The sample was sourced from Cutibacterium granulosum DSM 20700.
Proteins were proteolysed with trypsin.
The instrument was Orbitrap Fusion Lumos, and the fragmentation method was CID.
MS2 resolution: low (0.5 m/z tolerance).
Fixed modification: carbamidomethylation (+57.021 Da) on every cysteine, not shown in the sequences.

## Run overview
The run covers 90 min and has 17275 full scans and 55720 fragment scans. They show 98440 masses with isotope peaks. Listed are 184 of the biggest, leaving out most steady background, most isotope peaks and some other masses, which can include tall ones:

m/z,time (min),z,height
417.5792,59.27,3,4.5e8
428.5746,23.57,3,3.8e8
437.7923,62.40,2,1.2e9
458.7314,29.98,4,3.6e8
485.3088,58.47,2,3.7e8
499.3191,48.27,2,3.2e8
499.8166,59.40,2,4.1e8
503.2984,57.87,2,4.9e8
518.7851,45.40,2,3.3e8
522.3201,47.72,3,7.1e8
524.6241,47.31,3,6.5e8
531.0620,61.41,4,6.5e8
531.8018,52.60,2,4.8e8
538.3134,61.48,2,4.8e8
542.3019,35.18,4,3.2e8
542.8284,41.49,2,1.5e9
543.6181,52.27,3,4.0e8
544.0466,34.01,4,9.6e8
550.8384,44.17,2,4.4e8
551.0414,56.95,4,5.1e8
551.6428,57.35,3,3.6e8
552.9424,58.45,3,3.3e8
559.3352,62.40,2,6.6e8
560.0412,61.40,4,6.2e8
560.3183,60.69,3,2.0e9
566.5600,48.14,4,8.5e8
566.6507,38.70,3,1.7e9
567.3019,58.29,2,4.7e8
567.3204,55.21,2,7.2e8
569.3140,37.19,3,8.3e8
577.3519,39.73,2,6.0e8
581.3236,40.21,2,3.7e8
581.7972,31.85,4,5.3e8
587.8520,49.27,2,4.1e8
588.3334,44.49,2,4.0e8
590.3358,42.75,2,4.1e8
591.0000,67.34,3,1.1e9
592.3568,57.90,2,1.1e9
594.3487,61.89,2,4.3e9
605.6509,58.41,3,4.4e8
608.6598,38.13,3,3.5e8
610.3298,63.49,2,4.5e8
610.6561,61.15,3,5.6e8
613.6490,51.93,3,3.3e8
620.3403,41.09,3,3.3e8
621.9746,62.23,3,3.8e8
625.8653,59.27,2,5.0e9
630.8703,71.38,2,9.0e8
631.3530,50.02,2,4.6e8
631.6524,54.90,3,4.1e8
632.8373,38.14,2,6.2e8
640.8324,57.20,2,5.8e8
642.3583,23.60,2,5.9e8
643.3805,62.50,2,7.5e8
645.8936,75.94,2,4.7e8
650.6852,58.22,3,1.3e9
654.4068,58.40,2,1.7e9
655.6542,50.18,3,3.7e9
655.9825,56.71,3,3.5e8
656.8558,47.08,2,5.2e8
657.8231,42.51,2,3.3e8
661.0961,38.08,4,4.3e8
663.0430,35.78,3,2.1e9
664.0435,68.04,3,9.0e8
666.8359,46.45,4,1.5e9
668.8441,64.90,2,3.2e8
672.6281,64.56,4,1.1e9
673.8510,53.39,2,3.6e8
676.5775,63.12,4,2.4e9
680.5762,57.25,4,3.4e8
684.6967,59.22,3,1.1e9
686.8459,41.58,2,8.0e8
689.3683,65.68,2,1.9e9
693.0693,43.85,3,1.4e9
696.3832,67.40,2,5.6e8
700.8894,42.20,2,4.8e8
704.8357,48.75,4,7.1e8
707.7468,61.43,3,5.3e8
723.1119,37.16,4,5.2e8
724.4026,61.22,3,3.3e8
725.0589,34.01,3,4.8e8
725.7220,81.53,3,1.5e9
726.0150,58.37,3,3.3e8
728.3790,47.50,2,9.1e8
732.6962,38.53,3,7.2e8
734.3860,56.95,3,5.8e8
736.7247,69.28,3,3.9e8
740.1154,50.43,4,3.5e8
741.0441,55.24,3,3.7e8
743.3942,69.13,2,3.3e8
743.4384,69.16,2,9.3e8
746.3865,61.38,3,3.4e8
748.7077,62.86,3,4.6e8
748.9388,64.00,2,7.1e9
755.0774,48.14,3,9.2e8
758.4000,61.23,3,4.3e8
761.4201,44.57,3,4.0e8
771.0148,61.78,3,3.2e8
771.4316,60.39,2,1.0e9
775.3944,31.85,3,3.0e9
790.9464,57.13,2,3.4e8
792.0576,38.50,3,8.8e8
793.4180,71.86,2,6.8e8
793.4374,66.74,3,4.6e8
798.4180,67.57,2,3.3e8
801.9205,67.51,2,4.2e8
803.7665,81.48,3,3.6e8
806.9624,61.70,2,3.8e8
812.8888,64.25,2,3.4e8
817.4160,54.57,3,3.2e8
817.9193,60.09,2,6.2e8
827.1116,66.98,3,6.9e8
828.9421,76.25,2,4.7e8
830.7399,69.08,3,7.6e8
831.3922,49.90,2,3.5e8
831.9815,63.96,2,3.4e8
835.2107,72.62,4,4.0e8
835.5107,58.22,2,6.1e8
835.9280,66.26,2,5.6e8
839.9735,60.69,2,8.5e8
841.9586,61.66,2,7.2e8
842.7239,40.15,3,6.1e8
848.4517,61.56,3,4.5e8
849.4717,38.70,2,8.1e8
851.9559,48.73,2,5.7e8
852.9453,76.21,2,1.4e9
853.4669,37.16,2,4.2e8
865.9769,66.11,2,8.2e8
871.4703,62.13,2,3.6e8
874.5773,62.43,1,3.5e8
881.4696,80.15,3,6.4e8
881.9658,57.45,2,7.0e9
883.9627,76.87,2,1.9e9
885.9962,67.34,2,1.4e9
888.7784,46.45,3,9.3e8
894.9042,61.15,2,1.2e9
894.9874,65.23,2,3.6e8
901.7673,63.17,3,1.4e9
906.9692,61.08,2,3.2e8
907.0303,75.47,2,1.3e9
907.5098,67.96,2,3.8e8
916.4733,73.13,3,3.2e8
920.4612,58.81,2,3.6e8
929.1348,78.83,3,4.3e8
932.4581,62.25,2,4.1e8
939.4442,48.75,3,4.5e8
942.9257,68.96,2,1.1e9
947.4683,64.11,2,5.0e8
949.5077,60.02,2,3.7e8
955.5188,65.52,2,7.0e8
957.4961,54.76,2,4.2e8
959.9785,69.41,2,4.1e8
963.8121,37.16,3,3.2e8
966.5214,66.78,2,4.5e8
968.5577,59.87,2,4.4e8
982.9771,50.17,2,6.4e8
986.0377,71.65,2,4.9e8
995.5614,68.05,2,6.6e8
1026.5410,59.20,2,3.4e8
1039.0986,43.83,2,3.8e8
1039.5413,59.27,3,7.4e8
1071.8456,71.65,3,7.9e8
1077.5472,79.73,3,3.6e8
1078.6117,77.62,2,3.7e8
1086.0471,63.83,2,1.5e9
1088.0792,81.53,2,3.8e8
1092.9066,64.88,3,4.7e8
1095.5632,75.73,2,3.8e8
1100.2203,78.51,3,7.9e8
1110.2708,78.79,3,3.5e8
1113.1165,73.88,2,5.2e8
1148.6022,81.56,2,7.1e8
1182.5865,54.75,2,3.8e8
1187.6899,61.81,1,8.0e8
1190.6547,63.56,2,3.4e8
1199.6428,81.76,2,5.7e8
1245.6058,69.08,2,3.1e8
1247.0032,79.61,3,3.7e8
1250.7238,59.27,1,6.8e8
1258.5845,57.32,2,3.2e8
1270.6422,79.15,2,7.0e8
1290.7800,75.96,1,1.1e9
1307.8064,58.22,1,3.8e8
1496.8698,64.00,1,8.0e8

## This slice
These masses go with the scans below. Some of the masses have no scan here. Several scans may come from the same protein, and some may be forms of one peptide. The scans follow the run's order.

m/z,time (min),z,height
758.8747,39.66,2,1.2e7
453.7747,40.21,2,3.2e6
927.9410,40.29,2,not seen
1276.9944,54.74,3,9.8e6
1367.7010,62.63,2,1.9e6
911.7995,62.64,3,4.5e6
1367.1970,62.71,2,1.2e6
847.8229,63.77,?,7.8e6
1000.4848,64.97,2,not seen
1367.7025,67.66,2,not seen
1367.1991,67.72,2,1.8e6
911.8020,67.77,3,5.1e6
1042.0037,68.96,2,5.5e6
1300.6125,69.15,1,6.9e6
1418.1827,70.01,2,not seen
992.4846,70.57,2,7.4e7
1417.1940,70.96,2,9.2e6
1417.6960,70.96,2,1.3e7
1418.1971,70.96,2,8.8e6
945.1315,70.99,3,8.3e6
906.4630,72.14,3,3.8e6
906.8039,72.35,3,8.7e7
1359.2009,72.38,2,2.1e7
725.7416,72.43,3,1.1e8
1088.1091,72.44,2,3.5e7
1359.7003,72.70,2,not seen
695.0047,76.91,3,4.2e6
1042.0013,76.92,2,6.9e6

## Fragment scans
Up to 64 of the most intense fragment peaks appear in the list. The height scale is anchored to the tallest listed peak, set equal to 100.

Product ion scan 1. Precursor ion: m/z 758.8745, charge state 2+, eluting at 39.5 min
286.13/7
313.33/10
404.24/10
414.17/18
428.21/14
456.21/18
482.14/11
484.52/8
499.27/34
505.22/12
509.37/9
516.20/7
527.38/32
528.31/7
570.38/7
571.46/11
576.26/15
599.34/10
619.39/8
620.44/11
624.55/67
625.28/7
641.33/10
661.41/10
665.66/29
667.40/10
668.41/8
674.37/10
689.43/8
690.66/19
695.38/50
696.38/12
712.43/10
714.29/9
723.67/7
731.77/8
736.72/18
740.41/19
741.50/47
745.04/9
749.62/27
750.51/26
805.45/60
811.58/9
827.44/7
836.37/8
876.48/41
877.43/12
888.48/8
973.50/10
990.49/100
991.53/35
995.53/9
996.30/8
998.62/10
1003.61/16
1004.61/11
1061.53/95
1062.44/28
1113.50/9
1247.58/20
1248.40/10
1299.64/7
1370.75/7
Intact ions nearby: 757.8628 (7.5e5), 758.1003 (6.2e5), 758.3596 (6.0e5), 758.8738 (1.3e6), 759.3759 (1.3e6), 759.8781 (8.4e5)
Sequence: LGVWANADNATDAAK
Est. probability: 0.99
Explained peaks:
mz,ion
404.24,y_4
428.21,a_4
456.21,b_4
499.27,a_5
505.22,y_5
509.37,b_5-H2O
527.38,b_5
528.31,b_5 iso1
576.26,y_6
624.55,y_12^2+
641.33,b_6
695.38,b_7-NH3
696.38,b_7-NH3 iso1
712.43,b_7
805.45,y_8
827.44,b_8
876.48,y_9
877.43,y_9 iso1
973.50,y_10-NH3
990.49,y_10
991.53,y_10 iso1
995.53,b_10-NH3
1061.53,y_11
1062.44,y_11 iso1
1113.50,b_11
1247.58,y_12
1248.40,y_12 iso1
1299.64,b_13
1370.75,b_14

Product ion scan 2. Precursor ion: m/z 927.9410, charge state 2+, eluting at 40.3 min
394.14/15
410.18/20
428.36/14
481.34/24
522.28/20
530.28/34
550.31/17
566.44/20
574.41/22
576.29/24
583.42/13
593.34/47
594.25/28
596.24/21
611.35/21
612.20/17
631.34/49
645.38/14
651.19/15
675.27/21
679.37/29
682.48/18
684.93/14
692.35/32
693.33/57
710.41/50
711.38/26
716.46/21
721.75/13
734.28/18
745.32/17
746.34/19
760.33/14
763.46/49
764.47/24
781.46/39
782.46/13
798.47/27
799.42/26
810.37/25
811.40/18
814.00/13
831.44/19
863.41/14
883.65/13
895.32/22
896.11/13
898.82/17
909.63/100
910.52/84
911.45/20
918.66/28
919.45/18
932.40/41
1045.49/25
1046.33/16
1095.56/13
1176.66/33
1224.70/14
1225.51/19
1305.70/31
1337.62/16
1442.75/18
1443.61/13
Sequence: LPAMHEMITAETPEER
Est. probability: 0.99
Explained peaks:
mz,ion
522.28,a_5
530.28,y_4
550.31,b_5
631.34,y_5
679.37,b_6
760.33,y_6
810.37,b_7
831.44,y_7
932.40,y_8
1045.49,y_9
1046.33,y_9 iso1
1095.56,b_10
1176.66,y_10
1224.70,b_11
1305.70,y_11
1442.75,y_12
1443.61,y_12 iso1

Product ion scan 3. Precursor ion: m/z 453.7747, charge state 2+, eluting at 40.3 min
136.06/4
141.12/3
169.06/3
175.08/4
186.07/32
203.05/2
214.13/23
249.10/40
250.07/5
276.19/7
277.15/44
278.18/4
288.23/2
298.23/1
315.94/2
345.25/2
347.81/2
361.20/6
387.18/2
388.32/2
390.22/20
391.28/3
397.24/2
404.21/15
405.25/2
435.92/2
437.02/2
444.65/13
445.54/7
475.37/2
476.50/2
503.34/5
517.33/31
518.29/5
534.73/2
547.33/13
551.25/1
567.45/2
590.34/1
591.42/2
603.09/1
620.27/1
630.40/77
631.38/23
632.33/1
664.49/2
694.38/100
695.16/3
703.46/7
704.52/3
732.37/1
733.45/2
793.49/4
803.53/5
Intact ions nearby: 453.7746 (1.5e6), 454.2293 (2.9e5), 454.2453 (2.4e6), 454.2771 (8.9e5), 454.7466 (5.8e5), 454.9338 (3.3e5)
Sequence: LYLLQTR
Est. probability: 0.99
Explained peaks:
mz,ion
136.06,imm. Y
175.08,y_1
249.10,a_2
276.19,y_2
277.15,b_2
390.22,b_3
391.28,b_3 iso1
397.24,y_6^2+
404.21,y_3
405.25,y_3 iso1
444.65,precursor-H2O^2+
503.34,b_4
517.33,y_4
518.29,y_4 iso1
630.40,y_5
793.49,y_6

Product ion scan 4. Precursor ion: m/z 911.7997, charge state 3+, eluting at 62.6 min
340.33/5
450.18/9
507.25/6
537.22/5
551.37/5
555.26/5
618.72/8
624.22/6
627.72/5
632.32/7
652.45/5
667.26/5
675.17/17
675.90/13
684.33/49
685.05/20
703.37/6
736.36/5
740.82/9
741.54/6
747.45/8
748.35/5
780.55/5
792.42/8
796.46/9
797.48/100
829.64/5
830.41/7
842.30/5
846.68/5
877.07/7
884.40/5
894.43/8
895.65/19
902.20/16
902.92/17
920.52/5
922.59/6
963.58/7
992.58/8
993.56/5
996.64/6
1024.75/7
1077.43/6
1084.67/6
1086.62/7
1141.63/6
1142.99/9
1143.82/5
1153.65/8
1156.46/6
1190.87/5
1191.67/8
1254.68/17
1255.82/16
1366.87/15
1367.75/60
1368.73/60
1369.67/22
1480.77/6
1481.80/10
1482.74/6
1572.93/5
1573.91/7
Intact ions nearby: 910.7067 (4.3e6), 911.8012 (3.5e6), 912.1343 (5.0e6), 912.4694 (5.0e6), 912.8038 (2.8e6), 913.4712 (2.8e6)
Sequence: TPKPLAQM(+15.99)QEILPDAYEQLTATMK
Est. probability: 0.90
Explained peaks:
mz,ion
450.18,y_4
537.22,b_5
551.37,y_5
684.33,y_12^2+ or b_12^2+
736.36,b_7
740.82,y_13^2+
792.42,y_7
797.48,y_14^2+
1084.67,y_9
1142.99,b_20^2+
1366.87,b_12
1367.75,y_12
1368.73,y_12 iso1
1480.77,y_13

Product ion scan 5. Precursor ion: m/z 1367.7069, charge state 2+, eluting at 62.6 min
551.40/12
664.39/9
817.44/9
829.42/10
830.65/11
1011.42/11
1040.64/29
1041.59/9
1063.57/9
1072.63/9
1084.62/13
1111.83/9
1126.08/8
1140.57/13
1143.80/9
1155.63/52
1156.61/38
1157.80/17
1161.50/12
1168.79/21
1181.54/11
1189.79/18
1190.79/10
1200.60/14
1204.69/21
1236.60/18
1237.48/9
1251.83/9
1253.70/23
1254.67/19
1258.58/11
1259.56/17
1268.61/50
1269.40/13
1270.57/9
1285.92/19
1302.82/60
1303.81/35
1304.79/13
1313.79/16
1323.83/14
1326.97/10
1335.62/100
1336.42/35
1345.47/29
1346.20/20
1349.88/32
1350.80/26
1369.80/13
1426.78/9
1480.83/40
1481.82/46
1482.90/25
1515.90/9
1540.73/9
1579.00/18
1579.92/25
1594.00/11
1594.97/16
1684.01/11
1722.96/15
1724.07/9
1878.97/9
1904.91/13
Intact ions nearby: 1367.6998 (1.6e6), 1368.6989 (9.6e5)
Sequence: TPKPLAQM(+15.99)QEILPDAYEQLTATMK at M+1
Est. probability: 0.85
Explained peaks:
mz,ion
551.40,y_5
664.39,y_6
1011.42,b_9
1063.57,y_18^2+
1084.62,y_9
1140.57,b_10
1155.63,y_10
1156.61,y_10 iso1
1236.60,b_11-NH3
1237.48,b_11-NH3 iso1
1253.70,b_11
1254.67,b_11 iso1
1268.61,y_22^2+
1480.83,y_13
1481.82,y_13 iso1
1579.00,b_14
1594.00,y_14
1722.96,y_15
1724.07,y_15 iso1

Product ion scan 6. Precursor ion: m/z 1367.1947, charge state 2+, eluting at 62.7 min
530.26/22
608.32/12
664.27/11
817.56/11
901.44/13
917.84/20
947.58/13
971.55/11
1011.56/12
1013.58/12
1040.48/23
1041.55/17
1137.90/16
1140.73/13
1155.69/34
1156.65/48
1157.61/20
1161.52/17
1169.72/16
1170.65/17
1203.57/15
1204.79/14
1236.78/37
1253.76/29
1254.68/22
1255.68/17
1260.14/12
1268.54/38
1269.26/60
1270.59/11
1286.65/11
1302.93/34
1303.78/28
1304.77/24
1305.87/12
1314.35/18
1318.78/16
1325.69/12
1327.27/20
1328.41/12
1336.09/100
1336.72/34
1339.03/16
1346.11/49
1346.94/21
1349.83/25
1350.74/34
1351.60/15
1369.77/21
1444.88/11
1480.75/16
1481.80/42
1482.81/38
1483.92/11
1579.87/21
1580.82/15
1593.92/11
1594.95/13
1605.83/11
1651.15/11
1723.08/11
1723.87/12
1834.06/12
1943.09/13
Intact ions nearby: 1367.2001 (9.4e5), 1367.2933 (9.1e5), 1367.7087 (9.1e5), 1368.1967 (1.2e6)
Sequence: TPKPLAQM(+15.99)QEILPDAYEQLTATMK
Est. probability: 0.90
Explained peaks:
mz,ion
608.32,b_6
664.27,y_6
971.55,b_17^2+
1011.56,b_9
1140.73,b_10
1155.69,y_10 or y_20^2+
1236.78,b_11-NH3
1253.76,b_11
1254.68,b_11 iso1
1268.54,y_22^2+
1270.59,y_11
1349.83,b_12-NH3 or y_12-H2O
1480.75,y_13
1593.92,y_14
1594.95,y_14 iso1
1723.08,y_15

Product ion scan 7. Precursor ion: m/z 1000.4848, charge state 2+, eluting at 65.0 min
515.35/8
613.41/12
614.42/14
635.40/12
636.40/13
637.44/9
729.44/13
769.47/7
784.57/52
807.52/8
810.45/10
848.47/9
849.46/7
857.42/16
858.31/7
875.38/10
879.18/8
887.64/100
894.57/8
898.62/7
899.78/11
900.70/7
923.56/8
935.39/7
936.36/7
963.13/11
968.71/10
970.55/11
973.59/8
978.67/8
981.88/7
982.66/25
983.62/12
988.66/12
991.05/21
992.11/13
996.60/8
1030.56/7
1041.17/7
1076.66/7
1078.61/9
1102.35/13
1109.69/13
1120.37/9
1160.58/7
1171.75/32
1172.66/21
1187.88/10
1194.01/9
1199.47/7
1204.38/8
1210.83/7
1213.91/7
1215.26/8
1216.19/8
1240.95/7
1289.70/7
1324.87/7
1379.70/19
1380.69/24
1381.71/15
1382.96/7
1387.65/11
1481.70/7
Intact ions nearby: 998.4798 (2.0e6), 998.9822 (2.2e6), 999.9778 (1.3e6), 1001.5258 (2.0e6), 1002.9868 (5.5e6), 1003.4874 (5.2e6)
Sequence: ILPMQQEDFEGVFTAM(+15.99)K
Est. probability: 0.90
Explained peaks:
mz,ion
613.41,y_5
769.47,y_7
887.64,y_15^2+
898.62,y_8
1102.35,b_9
1160.58,y_10
1289.70,y_11
1387.65,b_12

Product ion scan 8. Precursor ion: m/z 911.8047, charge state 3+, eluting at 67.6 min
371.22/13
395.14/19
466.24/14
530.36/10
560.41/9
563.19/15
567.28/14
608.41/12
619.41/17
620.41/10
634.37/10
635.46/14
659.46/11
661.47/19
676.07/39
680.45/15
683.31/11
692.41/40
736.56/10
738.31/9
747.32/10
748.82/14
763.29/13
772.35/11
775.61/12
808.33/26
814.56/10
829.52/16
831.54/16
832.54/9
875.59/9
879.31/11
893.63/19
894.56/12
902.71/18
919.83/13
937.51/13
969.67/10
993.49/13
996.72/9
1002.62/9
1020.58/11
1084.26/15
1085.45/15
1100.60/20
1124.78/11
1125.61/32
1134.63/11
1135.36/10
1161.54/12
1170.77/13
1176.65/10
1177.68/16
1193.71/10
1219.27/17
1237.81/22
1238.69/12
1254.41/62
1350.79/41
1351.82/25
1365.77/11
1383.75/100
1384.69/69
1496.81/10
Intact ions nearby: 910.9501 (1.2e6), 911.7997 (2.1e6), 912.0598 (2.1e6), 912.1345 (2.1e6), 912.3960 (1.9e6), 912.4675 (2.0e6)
Sequence: TPKPLAQMQEILPDAYEQLTATM(+15.99)K
Est. probability: 0.99
Explained peaks:
mz,ion
395.14,y_3
466.24,y_4
567.28,y_5
608.41,b_6
619.41,b_11^2+
676.07,b_12^2+
680.45,y_6
692.41,y_12^2+
736.56,b_7
748.82,y_13^2+
937.51,y_8
1084.26,b_19^2+
1100.60,y_9
1125.61,b_20-H2O^2+
1134.63,b_20^2+
1237.81,b_11
1238.69,b_11 iso1
1350.79,b_12
1351.82,b_12 iso1
1383.75,y_12
1384.69,y_12 iso1
1496.81,y_13

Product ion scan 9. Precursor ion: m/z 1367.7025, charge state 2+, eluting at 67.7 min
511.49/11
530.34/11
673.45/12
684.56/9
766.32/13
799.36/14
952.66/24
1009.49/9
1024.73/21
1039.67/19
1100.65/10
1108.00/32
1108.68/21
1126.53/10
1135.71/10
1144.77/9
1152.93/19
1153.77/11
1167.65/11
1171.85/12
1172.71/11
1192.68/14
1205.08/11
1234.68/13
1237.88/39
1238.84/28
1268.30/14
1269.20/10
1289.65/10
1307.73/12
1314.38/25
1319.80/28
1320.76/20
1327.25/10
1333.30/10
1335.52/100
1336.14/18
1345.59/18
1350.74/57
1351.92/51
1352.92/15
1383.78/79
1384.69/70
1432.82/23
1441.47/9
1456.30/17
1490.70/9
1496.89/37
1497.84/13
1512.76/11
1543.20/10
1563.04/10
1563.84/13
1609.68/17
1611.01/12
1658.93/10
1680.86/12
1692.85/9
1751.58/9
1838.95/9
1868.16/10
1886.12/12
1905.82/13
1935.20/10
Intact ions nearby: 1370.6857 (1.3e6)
Sequence: TPKPLAQMQEILPDAYEQLTATM(+15.99)K at M+1
Est. probability: 0.80
Explained peaks:
mz,ion
1100.65,y_9
1171.85,y_10
1172.71,y_10 iso1
1237.88,b_11
1238.84,b_11 iso1
1268.30,y_22^2+
1350.74,b_12
1351.92,b_12 iso1
1383.78,y_12
1384.69,y_12 iso1
1496.89,y_13
1497.84,y_13 iso1
1563.04,b_14
1609.68,y_14

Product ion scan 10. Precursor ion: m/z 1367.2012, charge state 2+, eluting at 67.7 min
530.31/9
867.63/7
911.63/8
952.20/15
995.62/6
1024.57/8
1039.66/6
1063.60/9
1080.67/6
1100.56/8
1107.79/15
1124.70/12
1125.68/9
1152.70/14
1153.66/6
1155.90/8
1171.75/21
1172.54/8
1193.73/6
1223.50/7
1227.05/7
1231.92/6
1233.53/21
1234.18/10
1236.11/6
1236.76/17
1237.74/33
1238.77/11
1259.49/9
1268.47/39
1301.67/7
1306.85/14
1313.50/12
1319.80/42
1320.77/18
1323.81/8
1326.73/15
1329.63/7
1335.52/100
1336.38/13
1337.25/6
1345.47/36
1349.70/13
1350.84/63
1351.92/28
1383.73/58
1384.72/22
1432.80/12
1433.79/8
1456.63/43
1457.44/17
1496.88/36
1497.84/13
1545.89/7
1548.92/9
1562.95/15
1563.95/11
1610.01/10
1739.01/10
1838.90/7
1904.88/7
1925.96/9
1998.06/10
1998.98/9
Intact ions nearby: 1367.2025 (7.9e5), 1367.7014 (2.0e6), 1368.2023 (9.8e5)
The same neutral mass as scan 8, in a different charge state and at about the same time. The peaks in common include scan 8's b_11, b_12, y_9, y_12 and y_13.
Sequence: TPKPLAQMQEILPDAYEQLTATM(+15.99)K
Est. probability: 0.99
Explained peaks:
mz,ion
867.63,b_8
995.62,b_9
1063.60,y_18^2+
1100.56,y_9
1107.79,b_10-NH3
1124.70,b_10
1125.68,b_10 iso1
1155.90,y_20^2+
1171.75,y_10
1237.74,b_11
1238.77,b_11 iso1
1268.47,y_22^2+
1350.84,b_12
1351.92,b_12 iso1
1383.73,y_12
1384.72,y_12 iso1
1496.88,y_13
1497.84,y_13 iso1
1545.89,b_14-NH3
1562.95,b_14
1563.95,b_14 iso1
1610.01,y_14
1739.01,y_15
1925.96,b_17
1998.06,y_17
1998.98,y_17 iso1

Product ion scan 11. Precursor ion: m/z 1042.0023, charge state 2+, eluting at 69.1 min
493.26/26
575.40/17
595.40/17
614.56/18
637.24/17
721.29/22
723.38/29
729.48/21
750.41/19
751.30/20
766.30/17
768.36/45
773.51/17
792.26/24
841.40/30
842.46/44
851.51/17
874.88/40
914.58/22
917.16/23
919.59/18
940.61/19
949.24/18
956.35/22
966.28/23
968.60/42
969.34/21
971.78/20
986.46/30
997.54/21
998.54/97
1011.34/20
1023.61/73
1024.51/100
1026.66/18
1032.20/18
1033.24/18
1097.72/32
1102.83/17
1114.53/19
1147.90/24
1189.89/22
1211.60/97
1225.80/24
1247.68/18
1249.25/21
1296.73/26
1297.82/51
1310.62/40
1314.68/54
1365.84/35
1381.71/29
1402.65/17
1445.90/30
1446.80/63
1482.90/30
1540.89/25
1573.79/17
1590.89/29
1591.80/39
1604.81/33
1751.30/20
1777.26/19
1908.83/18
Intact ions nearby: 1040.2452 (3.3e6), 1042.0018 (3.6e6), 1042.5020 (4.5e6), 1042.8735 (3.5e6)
Sequence: ISDDLGTAVNVM(+15.99)QMVFGNR
Est. probability: 0.99
Explained peaks:
mz,ion
493.26,y_4
575.40,y_5-NH3
723.38,y_6
773.51,b_8
851.51,y_7
986.46,b_10
998.54,y_8
1033.24,precursor-H2O^2+
1097.72,y_9
1211.60,y_10
1310.62,y_11
1381.71,y_12
1482.90,y_13
1573.79,b_15-NH3
1590.89,b_15
1908.83,b_18

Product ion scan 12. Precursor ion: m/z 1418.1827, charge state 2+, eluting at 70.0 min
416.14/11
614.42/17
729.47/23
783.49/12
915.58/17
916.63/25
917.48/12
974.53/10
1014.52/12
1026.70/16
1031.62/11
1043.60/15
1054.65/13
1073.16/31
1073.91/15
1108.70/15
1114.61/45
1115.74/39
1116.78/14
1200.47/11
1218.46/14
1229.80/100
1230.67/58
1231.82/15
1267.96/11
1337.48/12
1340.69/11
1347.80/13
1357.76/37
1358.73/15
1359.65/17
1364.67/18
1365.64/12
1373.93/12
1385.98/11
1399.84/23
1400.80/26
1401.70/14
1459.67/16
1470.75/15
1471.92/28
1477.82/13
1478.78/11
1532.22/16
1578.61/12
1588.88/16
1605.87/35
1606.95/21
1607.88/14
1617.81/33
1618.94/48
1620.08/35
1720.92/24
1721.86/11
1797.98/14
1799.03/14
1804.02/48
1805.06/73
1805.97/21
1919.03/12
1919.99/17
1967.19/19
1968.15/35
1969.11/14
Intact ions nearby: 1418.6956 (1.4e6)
Sequence: NPATGANELYGEFLQN(+0.98)AQGEDVVAGIR at M+1
Est. probability: 0.85
Explained peaks:
mz,ion
614.42,y_6
729.47,y_7
915.58,y_9
1014.52,b_10-NH3
1026.70,y_10-NH3
1031.62,b_10
1043.60,y_10
1114.61,y_11
1115.74,y_11 iso1
1200.47,b_12-NH3
1229.80,y_12
1230.67,y_12 iso1
1340.69,y_13-NH3
1357.76,y_13
1358.73,y_13 iso1
1364.67,b_13
1365.64,b_13 iso1
1470.75,y_14
1477.82,b_14
1478.78,b_14 iso1
1588.88,b_15-NH3
1605.87,b_15
1606.95,b_15 iso1
1617.81,y_15
1720.92,b_16
1721.86,b_16 iso1
1804.02,y_17
1919.99,b_18
1967.19,y_18

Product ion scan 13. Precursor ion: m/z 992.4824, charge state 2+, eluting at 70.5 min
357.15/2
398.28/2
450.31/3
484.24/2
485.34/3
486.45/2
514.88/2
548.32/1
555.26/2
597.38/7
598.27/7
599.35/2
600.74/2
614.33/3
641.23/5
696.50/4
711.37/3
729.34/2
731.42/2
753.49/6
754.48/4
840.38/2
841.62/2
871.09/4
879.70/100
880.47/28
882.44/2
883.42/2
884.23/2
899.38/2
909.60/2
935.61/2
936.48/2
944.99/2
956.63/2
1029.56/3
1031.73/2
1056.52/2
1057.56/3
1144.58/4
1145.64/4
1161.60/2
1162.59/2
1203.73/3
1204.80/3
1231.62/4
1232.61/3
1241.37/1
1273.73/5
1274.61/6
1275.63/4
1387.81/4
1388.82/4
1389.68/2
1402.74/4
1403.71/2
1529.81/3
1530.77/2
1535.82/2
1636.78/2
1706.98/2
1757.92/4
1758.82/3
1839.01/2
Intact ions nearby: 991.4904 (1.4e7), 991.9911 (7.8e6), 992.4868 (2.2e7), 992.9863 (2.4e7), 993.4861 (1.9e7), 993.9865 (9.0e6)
Compared with scan 7, this peptide measures about 16.00 Da lighter. Recurring here: that scan's b_12. Moved by the same mass: that scan's y_5 to 597.38, y_7 to 753.49, y_8 to 882.44, y_10 to 1144.58, y_11 to 1273.73.
Sequence: ILPMQQEDFEGVFTAMK
Est. probability: 0.99
Explained peaks:
mz,ion
450.31,y_4
597.38,y_5
696.50,y_6
711.37,b_6
753.49,y_7
840.38,b_7
879.70,y_15^2+
882.44,y_8
1029.56,y_9
1144.58,y_10
1203.73,a_10
1231.62,b_10
1232.61,b_10 iso1
1273.73,y_11
1387.81,b_12
1388.82,b_12 iso1
1529.81,y_13
1530.77,y_13 iso1
1706.98,b_15
1757.92,y_15
1758.82,y_15 iso1

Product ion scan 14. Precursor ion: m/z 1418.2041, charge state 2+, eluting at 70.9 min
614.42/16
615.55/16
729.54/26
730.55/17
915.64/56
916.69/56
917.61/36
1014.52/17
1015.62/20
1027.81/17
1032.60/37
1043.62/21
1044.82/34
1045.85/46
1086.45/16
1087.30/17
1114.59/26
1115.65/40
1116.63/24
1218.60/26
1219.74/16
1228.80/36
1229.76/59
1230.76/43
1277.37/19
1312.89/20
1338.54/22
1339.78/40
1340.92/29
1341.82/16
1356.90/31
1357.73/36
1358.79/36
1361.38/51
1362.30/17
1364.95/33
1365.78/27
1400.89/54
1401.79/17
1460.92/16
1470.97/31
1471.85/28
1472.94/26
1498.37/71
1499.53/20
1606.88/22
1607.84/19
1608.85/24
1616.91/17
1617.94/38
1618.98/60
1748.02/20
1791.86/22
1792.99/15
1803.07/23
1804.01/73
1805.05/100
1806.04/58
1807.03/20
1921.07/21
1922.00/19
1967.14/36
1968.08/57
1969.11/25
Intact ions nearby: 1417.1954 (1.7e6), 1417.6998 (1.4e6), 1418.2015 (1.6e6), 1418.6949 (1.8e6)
Sequence: NPATGANELYGEFLQN(+0.98)AQGEDVVAGIR at M+1
Est. probability: 0.35
Close rivals: NPATGANELYGEFLQ(+0.98)NAQGEDVVAGIR at M+1 0.35; NPATGAN(+0.98)ELYGEFLQNAQGEDVVAGIR at M+1 0.10; N(+0.98)PATGANELYGEFLQNAQGEDVVAGIR at M+1 0.05
Explained peaks for the first candidate:
mz,ion
614.42,y_6
729.54,y_7
915.64,y_9
1014.52,b_10-NH3
1043.62,y_10
1114.59,y_11
1229.76,y_12
1230.76,y_12 iso1
1357.73,y_13
1358.79,y_13 iso1
1470.97,y_14
1471.85,y_14 iso1
1617.94,y_15
1791.86,b_17
1792.99,b_17 iso1
1804.01,y_17
1805.05,y_17 iso1
1967.14,y_18

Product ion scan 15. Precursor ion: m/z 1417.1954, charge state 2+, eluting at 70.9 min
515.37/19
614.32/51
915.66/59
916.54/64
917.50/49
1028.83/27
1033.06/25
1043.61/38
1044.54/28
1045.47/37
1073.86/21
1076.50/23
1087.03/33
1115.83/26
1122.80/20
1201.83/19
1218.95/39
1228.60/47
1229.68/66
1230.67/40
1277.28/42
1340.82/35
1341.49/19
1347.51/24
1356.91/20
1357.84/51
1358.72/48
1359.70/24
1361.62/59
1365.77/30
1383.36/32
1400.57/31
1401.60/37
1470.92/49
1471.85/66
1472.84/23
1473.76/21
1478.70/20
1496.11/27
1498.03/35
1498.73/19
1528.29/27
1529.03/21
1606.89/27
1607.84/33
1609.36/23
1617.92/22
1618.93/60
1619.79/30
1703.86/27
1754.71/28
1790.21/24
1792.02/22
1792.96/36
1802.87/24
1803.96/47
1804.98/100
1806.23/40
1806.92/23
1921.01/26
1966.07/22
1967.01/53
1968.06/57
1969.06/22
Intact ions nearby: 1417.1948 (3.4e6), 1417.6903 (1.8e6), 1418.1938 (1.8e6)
Sequence: NPATGANELYGEFLQNAQGEDVVAGIR
Est. probability: 0.90
Explained peaks:
mz,ion
515.37,y_5
614.32,y_6
915.66,y_9
1043.61,y_10
1044.54,y_10 iso1
1228.60,y_12
1347.51,b_13-NH3
1356.91,y_13
1802.87,y_17
1966.07,y_18

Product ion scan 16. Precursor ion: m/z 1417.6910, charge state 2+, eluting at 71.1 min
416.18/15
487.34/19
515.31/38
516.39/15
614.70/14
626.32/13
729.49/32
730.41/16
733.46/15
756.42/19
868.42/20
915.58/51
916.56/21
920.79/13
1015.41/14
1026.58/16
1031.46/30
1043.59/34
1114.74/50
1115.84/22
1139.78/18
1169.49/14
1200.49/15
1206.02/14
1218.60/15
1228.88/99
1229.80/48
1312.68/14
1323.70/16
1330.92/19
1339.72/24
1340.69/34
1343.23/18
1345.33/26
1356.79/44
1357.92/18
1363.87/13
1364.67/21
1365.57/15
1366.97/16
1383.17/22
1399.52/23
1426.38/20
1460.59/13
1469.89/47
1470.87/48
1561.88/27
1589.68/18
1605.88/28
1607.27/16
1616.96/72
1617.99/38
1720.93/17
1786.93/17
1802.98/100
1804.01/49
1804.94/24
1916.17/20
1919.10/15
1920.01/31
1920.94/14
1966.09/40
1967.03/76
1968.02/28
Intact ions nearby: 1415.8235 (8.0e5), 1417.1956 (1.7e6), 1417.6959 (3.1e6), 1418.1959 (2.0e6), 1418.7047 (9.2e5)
Sequence: NPATGANELYGEFLQN(+0.98)AQGEDVVAGIR
Est. probability: 0.50
Close rivals: NPATGANELYGEFLQNAQGEDVVAGIR at M+1 0.20; N(+0.98)PATGANELYGEFLQNAQGEDVVAGIR 0.10; NPATGAN(+0.98)ELYGEFLQNAQGEDVVAGIR 0.05
Explained peaks for the first candidate:
mz,ion
515.31,y_5
516.39,y_5 iso1
614.70,y_6
626.32,b_7
729.49,y_7
730.41,y_7 iso1
868.42,b_9
915.58,y_9
916.56,y_9 iso1
1026.58,y_10-NH3
1031.46,b_10
1043.59,y_10
1114.74,y_11
1115.84,y_11 iso1
1200.49,b_12-NH3
1339.72,y_13-H2O
1364.67,b_13
1365.57,b_13 iso1
1470.87,y_14
1605.88,b_15
1720.93,b_16
1786.93,y_17-NH3
1804.01,y_17
1804.94,y_17 iso1
1920.01,b_18
1920.94,b_18 iso1
1967.03,y_18
1968.02,y_18 iso1

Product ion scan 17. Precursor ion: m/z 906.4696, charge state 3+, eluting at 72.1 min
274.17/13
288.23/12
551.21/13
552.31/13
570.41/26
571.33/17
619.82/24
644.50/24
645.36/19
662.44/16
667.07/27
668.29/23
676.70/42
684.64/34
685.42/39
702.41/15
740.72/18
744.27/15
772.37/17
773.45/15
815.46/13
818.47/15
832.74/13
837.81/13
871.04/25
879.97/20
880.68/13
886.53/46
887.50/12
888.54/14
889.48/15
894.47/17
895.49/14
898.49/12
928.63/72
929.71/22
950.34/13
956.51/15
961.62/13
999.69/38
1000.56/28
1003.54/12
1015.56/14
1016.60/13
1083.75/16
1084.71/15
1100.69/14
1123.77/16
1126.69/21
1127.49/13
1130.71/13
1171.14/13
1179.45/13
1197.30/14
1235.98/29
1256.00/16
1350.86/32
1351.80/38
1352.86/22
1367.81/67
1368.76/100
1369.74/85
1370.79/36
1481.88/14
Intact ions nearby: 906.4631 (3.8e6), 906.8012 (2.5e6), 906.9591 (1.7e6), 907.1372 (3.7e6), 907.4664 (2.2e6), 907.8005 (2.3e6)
Against scan 4, this peptide measures about 15.99 Da lighter. Recurring here: that scan's y_5 and y_12. Shifted by that mass: scan 4's b_12 to 1350.86.
Sequence: TPKPLAQMQEILPDAYEQLTATMK
Est. probability: 0.60
Explained peaks:
mz,ion
551.21,y_5
667.07,b_12-H2O^2+
684.64,y_12^2+
1350.86,b_12
1367.81,y_12

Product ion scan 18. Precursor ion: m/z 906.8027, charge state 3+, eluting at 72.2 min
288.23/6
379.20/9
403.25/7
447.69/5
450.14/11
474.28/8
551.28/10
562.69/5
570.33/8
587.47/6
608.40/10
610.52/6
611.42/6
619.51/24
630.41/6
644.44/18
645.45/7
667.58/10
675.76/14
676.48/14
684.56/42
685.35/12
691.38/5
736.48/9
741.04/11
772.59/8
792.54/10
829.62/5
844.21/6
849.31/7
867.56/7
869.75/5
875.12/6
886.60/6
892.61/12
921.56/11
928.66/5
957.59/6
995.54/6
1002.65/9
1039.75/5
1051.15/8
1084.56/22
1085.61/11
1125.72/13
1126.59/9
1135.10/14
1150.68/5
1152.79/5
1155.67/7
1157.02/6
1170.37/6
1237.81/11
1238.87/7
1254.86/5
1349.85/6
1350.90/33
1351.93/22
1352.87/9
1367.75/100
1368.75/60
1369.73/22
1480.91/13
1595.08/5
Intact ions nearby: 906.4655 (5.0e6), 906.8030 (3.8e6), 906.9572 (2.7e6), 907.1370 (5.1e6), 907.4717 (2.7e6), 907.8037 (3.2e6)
Sequence: TPKPLAQMQEILPDAYEQLTATMK at M+1
Est. probability: 0.95
Explained peaks:
mz,ion
379.20,y_3
450.14,y_4
551.28,y_5
608.40,b_6
619.51,b_11^2+
684.56,y_12^2+
736.48,b_7
741.04,y_13^2+
792.54,y_7
867.56,b_8
921.56,y_8
995.54,b_9
1084.56,y_9
1085.61,y_9 iso1
1125.72,b_20-H2O^2+
1155.67,y_10
1170.37,b_21^2+
1237.81,b_11
1238.87,b_11 iso1
1350.90,b_12
1351.93,b_12 iso1
1367.75,y_12
1368.75,y_12 iso1
1480.91,y_13

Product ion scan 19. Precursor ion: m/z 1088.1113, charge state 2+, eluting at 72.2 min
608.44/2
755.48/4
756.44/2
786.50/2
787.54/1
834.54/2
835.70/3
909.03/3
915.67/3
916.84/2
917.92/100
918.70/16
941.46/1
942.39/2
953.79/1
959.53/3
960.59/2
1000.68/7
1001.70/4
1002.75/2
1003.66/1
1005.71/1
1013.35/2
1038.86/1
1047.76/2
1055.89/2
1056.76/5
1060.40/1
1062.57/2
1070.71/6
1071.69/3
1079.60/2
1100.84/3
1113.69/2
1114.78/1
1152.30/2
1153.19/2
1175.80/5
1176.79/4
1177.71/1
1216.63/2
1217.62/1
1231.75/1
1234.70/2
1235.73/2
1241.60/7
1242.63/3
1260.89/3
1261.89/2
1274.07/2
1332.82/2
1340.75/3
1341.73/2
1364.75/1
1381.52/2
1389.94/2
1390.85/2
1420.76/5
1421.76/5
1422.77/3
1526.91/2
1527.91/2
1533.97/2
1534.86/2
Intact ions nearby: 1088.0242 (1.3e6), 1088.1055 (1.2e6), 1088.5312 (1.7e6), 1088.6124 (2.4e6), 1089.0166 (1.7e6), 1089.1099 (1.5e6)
Sequence: LLDPPLHEFLPSLVEQSLK
Est. probability: 0.90
Explained peaks:
mz,ion
915.67,b_8
916.84,b_8 iso1
917.92,y_16^2+
1000.68,y_9
1001.70,y_9 iso1
1113.69,y_10
1114.78,y_10 iso1
1175.80,b_10
1176.79,b_10 iso1
1260.89,y_11
1261.89,y_11 iso1
1389.94,y_12
1390.85,y_12 iso1
1526.91,y_13
1527.91,y_13 iso1

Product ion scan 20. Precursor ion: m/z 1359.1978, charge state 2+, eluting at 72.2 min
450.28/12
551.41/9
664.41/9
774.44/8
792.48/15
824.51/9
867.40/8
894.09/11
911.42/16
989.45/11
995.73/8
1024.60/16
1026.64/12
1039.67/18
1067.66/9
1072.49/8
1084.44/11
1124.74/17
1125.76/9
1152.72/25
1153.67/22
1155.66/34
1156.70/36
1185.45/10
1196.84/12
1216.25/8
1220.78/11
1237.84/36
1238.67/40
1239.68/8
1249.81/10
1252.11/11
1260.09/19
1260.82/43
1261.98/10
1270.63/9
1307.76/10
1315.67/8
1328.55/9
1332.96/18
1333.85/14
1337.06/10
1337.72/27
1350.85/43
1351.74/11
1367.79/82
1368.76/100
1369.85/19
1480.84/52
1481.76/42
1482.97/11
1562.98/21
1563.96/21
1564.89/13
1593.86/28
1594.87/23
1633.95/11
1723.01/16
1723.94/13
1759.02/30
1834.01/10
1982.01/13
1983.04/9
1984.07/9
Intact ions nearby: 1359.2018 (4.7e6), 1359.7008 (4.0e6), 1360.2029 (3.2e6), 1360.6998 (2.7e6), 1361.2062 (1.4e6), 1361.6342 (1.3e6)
Relative to scan 6, the neutral mass is about 15.99 Da lighter. Recurring here: that scan's y_6, y_11, y_13, y_14 and y_15. Shifted by that mass: scan 6's b_9 to 995.73, b_10 to 1124.74, b_11 to 1237.84.
Sequence: TPKPLAQMQEILPDAYEQLTATMK
Est. probability: 0.99
Explained peaks:
mz,ion
450.28,y_4
551.41,y_5
664.41,y_6
774.44,y_7-H2O
792.48,y_7
867.40,b_8
995.73,b_9
1067.66,y_9-NH3
1124.74,b_10
1125.76,b_10 iso1
1155.66,y_10
1220.78,b_11-NH3
1237.84,b_11
1270.63,y_11
1332.96,b_12-H2O
1367.79,y_12
1480.84,y_13
1481.76,y_13 iso1
1562.98,b_14
1563.96,b_14 iso1
1593.86,y_14
1594.87,y_14 iso1
1633.95,b_15
1723.01,y_15
1723.94,y_15 iso1
1834.01,y_16-NH3
1982.01,y_17
1983.04,y_17 iso1

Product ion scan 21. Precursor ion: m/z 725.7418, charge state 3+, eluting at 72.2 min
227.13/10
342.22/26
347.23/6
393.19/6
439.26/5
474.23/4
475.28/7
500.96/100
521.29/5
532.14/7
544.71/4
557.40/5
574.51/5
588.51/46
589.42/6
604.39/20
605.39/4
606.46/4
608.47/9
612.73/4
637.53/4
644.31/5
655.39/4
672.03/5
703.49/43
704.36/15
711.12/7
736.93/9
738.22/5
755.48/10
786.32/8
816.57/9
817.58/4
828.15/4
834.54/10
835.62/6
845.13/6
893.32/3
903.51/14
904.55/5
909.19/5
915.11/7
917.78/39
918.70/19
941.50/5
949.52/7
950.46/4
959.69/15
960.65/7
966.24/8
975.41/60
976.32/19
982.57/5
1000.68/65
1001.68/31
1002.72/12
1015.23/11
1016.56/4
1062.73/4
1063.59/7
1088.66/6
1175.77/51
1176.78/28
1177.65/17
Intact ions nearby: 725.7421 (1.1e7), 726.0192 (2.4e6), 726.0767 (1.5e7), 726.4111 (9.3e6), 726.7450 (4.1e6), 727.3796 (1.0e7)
Same neutral mass as scan 19, at another charge and at about the same time. Shared peaks include scan 19's b_10, y_9 and y_16^2+.
Sequence: LLDPPLHEFLPSLVEQSLK
Est. probability: 0.99
Explained peaks:
mz,ion
227.13,b_2
342.22,b_3
347.23,y_3
439.26,b_4
475.28,y_4
500.96,y_9^2+
557.40,y_10^2+
588.51,b_10^2+
604.39,y_5
605.39,y_5 iso1
703.49,y_6
704.36,y_6 iso1
736.93,b_13^2+
786.32,b_14^2+ or b_7
816.57,y_7
817.58,y_7 iso1
903.51,y_8
904.55,y_8 iso1
915.11,b_16^2+
917.78,y_16^2+
975.41,y_17^2+
1000.68,y_9
1001.68,y_9 iso1
1015.23,b_18^2+
1062.73,b_9
1175.77,b_10
1176.78,b_10 iso1

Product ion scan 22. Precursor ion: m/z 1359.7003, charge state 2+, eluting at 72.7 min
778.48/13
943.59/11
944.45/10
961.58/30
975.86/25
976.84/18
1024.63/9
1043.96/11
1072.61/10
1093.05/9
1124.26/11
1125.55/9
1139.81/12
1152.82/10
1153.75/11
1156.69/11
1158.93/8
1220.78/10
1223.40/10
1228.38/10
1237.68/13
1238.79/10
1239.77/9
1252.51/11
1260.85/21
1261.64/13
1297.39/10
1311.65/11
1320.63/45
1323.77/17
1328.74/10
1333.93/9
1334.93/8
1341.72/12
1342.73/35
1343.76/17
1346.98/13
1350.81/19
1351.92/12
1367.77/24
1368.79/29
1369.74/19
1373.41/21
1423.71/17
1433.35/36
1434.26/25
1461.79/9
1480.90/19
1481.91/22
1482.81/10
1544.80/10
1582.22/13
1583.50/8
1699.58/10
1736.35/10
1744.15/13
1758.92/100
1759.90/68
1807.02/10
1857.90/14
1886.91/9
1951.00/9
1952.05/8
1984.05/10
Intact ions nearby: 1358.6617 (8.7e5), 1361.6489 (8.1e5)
Sequence: TPKPLAQMQEILPDAYEQLTATMK at M+1
Est. probability: 0.25
Close rivals: TPKPLAQMQEILPDAYEQ(+0.98)LTATMK 0.20
Explained peaks for the first candidate:
mz,ion
1220.78,b_11-NH3
1237.68,b_11
1238.79,b_11 iso1
1367.77,y_12
1480.90,y_13
1544.80,b_14-H2O

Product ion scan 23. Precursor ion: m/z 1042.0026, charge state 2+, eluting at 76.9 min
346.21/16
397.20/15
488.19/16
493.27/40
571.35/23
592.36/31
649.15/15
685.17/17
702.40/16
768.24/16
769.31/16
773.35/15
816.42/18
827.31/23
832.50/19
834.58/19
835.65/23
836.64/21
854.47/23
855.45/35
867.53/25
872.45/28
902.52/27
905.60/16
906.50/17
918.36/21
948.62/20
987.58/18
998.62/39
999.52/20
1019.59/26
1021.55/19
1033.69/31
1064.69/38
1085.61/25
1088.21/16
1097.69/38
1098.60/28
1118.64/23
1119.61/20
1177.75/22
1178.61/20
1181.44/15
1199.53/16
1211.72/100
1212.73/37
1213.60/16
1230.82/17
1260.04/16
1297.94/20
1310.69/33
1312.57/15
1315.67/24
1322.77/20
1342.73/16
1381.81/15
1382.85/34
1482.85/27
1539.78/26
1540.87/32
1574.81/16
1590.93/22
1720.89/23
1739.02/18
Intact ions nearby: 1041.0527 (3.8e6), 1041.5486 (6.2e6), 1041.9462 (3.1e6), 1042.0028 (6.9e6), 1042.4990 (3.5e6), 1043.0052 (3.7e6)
The same precursor as scan 11, but 8 min later. A modification may sit on another residue here, which would move the fragments between the two sites. Recurring here: scan 11's b_15, y_4, y_8, y_9, y_10, y_11, y_12 and y_13.
Sequence: ISDDLGTAVNVMQM(+15.99)VFGNR
Est. probability: 0.90
Close rivals: ISDDLGTAVNVM(+15.99)QMVFGNR 0.10
Explained peaks for the first candidate:
mz,ion
346.21,y_3
493.27,y_4
592.36,y_5
702.40,b_7
773.35,b_8
854.47,b_9-H2O
867.53,y_7
872.45,b_9
998.62,y_8
999.52,y_8 iso1
1085.61,b_11
1097.69,y_9
1098.60,y_9 iso1
1199.53,b_12-NH3
1211.72,y_10
1212.73,y_10 iso1
1310.69,y_11
1381.81,y_12
1482.85,y_13
1539.78,y_14
1590.93,b_15
1720.89,b_16-NH3

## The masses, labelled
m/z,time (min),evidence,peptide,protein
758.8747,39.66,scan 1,LGVWANADNATDAAK,"Pyruvate, phosphate dikinase (A0A9X5LTI5)"
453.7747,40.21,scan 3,LYLLQTR,"Pyruvate, phosphate dikinase (A0A9X5LTI5)"
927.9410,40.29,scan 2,LPAMHEMITAETPEER,"Pyruvate, phosphate dikinase (A0A9X5LTI5)"
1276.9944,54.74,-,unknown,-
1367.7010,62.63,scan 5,TPKPLAQM(+15.99)QEILPDAYEQLTATMK at M+1,"Pyruvate, phosphate dikinase (A0A9X5LTI5)"
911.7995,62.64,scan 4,TPKPLAQM(+15.99)QEILPDAYEQLTATMK,"Pyruvate, phosphate dikinase (A0A9X5LTI5)"
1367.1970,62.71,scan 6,TPKPLAQM(+15.99)QEILPDAYEQLTATMK,"Pyruvate, phosphate dikinase (A0A9X5LTI5)"
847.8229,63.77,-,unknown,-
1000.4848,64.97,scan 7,ILPMQQEDFEGVFTAM(+15.99)K,"Pyruvate, phosphate dikinase (A0A9X5LTI5)"
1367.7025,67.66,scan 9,TPKPLAQMQEILPDAYEQLTATM(+15.99)K at M+1 (uncertain),"Pyruvate, phosphate dikinase (A0A9X5LTI5), if the peptide is right"
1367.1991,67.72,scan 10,TPKPLAQMQEILPDAYEQLTATM(+15.99)K,"Pyruvate, phosphate dikinase (A0A9X5LTI5)"
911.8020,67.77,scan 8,TPKPLAQMQEILPDAYEQLTATM(+15.99)K,"Pyruvate, phosphate dikinase (A0A9X5LTI5)"
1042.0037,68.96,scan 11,ISDDLGTAVNVM(+15.99)QMVFGNR,"Pyruvate, phosphate dikinase (A0A9X5LTI5)"
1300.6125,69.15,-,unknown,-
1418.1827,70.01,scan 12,NPATGANELYGEFLQN(+0.98)AQGEDVVAGIR at M+1,"Pyruvate, phosphate dikinase (A0A9X5LTI5)"
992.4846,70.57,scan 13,ILPMQQEDFEGVFTAMK,"Pyruvate, phosphate dikinase (A0A9X5LTI5)"
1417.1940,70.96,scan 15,NPATGANELYGEFLQNAQGEDVVAGIR,"Pyruvate, phosphate dikinase (A0A9X5LTI5)"
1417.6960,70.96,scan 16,NPATGANELYGEFLQN(+0.98)AQGEDVVAGIR (uncertain),"Pyruvate, phosphate dikinase (A0A9X5LTI5)"
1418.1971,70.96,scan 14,NPATGANELYGEFLQN(+0.98)AQGEDVVAGIR at M+1 (uncertain),"Pyruvate, phosphate dikinase (A0A9X5LTI5)"
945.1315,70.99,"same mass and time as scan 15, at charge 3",NPATGANELYGEFLQNAQGEDVVAGIR,"Pyruvate, phosphate dikinase (A0A9X5LTI5)"
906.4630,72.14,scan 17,TPKPLAQMQEILPDAYEQLTATMK (uncertain),"Pyruvate, phosphate dikinase (A0A9X5LTI5), if the peptide is right"
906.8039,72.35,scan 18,TPKPLAQMQEILPDAYEQLTATMK at M+1,"Pyruvate, phosphate dikinase (A0A9X5LTI5)"
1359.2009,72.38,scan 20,TPKPLAQMQEILPDAYEQLTATMK,"Pyruvate, phosphate dikinase (A0A9X5LTI5)"
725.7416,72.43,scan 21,LLDPPLHEFLPSLVEQSLK,"Pyruvate, phosphate dikinase (A0A9X5LTI5)"
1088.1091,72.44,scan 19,LLDPPLHEFLPSLVEQSLK,"Pyruvate, phosphate dikinase (A0A9X5LTI5)"
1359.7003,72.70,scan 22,TPKPLAQMQEILPDAYEQLTATMK at M+1 (only a guess),"Pyruvate, phosphate dikinase (A0A9X5LTI5), if the peptide is right"
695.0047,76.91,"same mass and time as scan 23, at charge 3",ISDDLGTAVNVMQM(+15.99)VFGNR (site uncertain),"Pyruvate, phosphate dikinase (A0A9X5LTI5)"
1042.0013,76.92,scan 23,ISDDLGTAVNVMQM(+15.99)VFGNR (site uncertain),"Pyruvate, phosphate dikinase (A0A9X5LTI5)"

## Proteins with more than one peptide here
- Scans 1, 2, 3, 4, 5, 6, 7, 8, 10, 11, 12, 13, 14, 15, 16, 18, 19, 20, 21 and 23: 8 peptides of Pyruvate, phosphate dikinase (L860_06330, A0A9X5LTI5). These scans cover residues 229-247, 260-310, 331-337, 532-546, 570-585, 592-608 and 616-634 of its 885 residues. Scans 9, 17 and 22 may belong here too.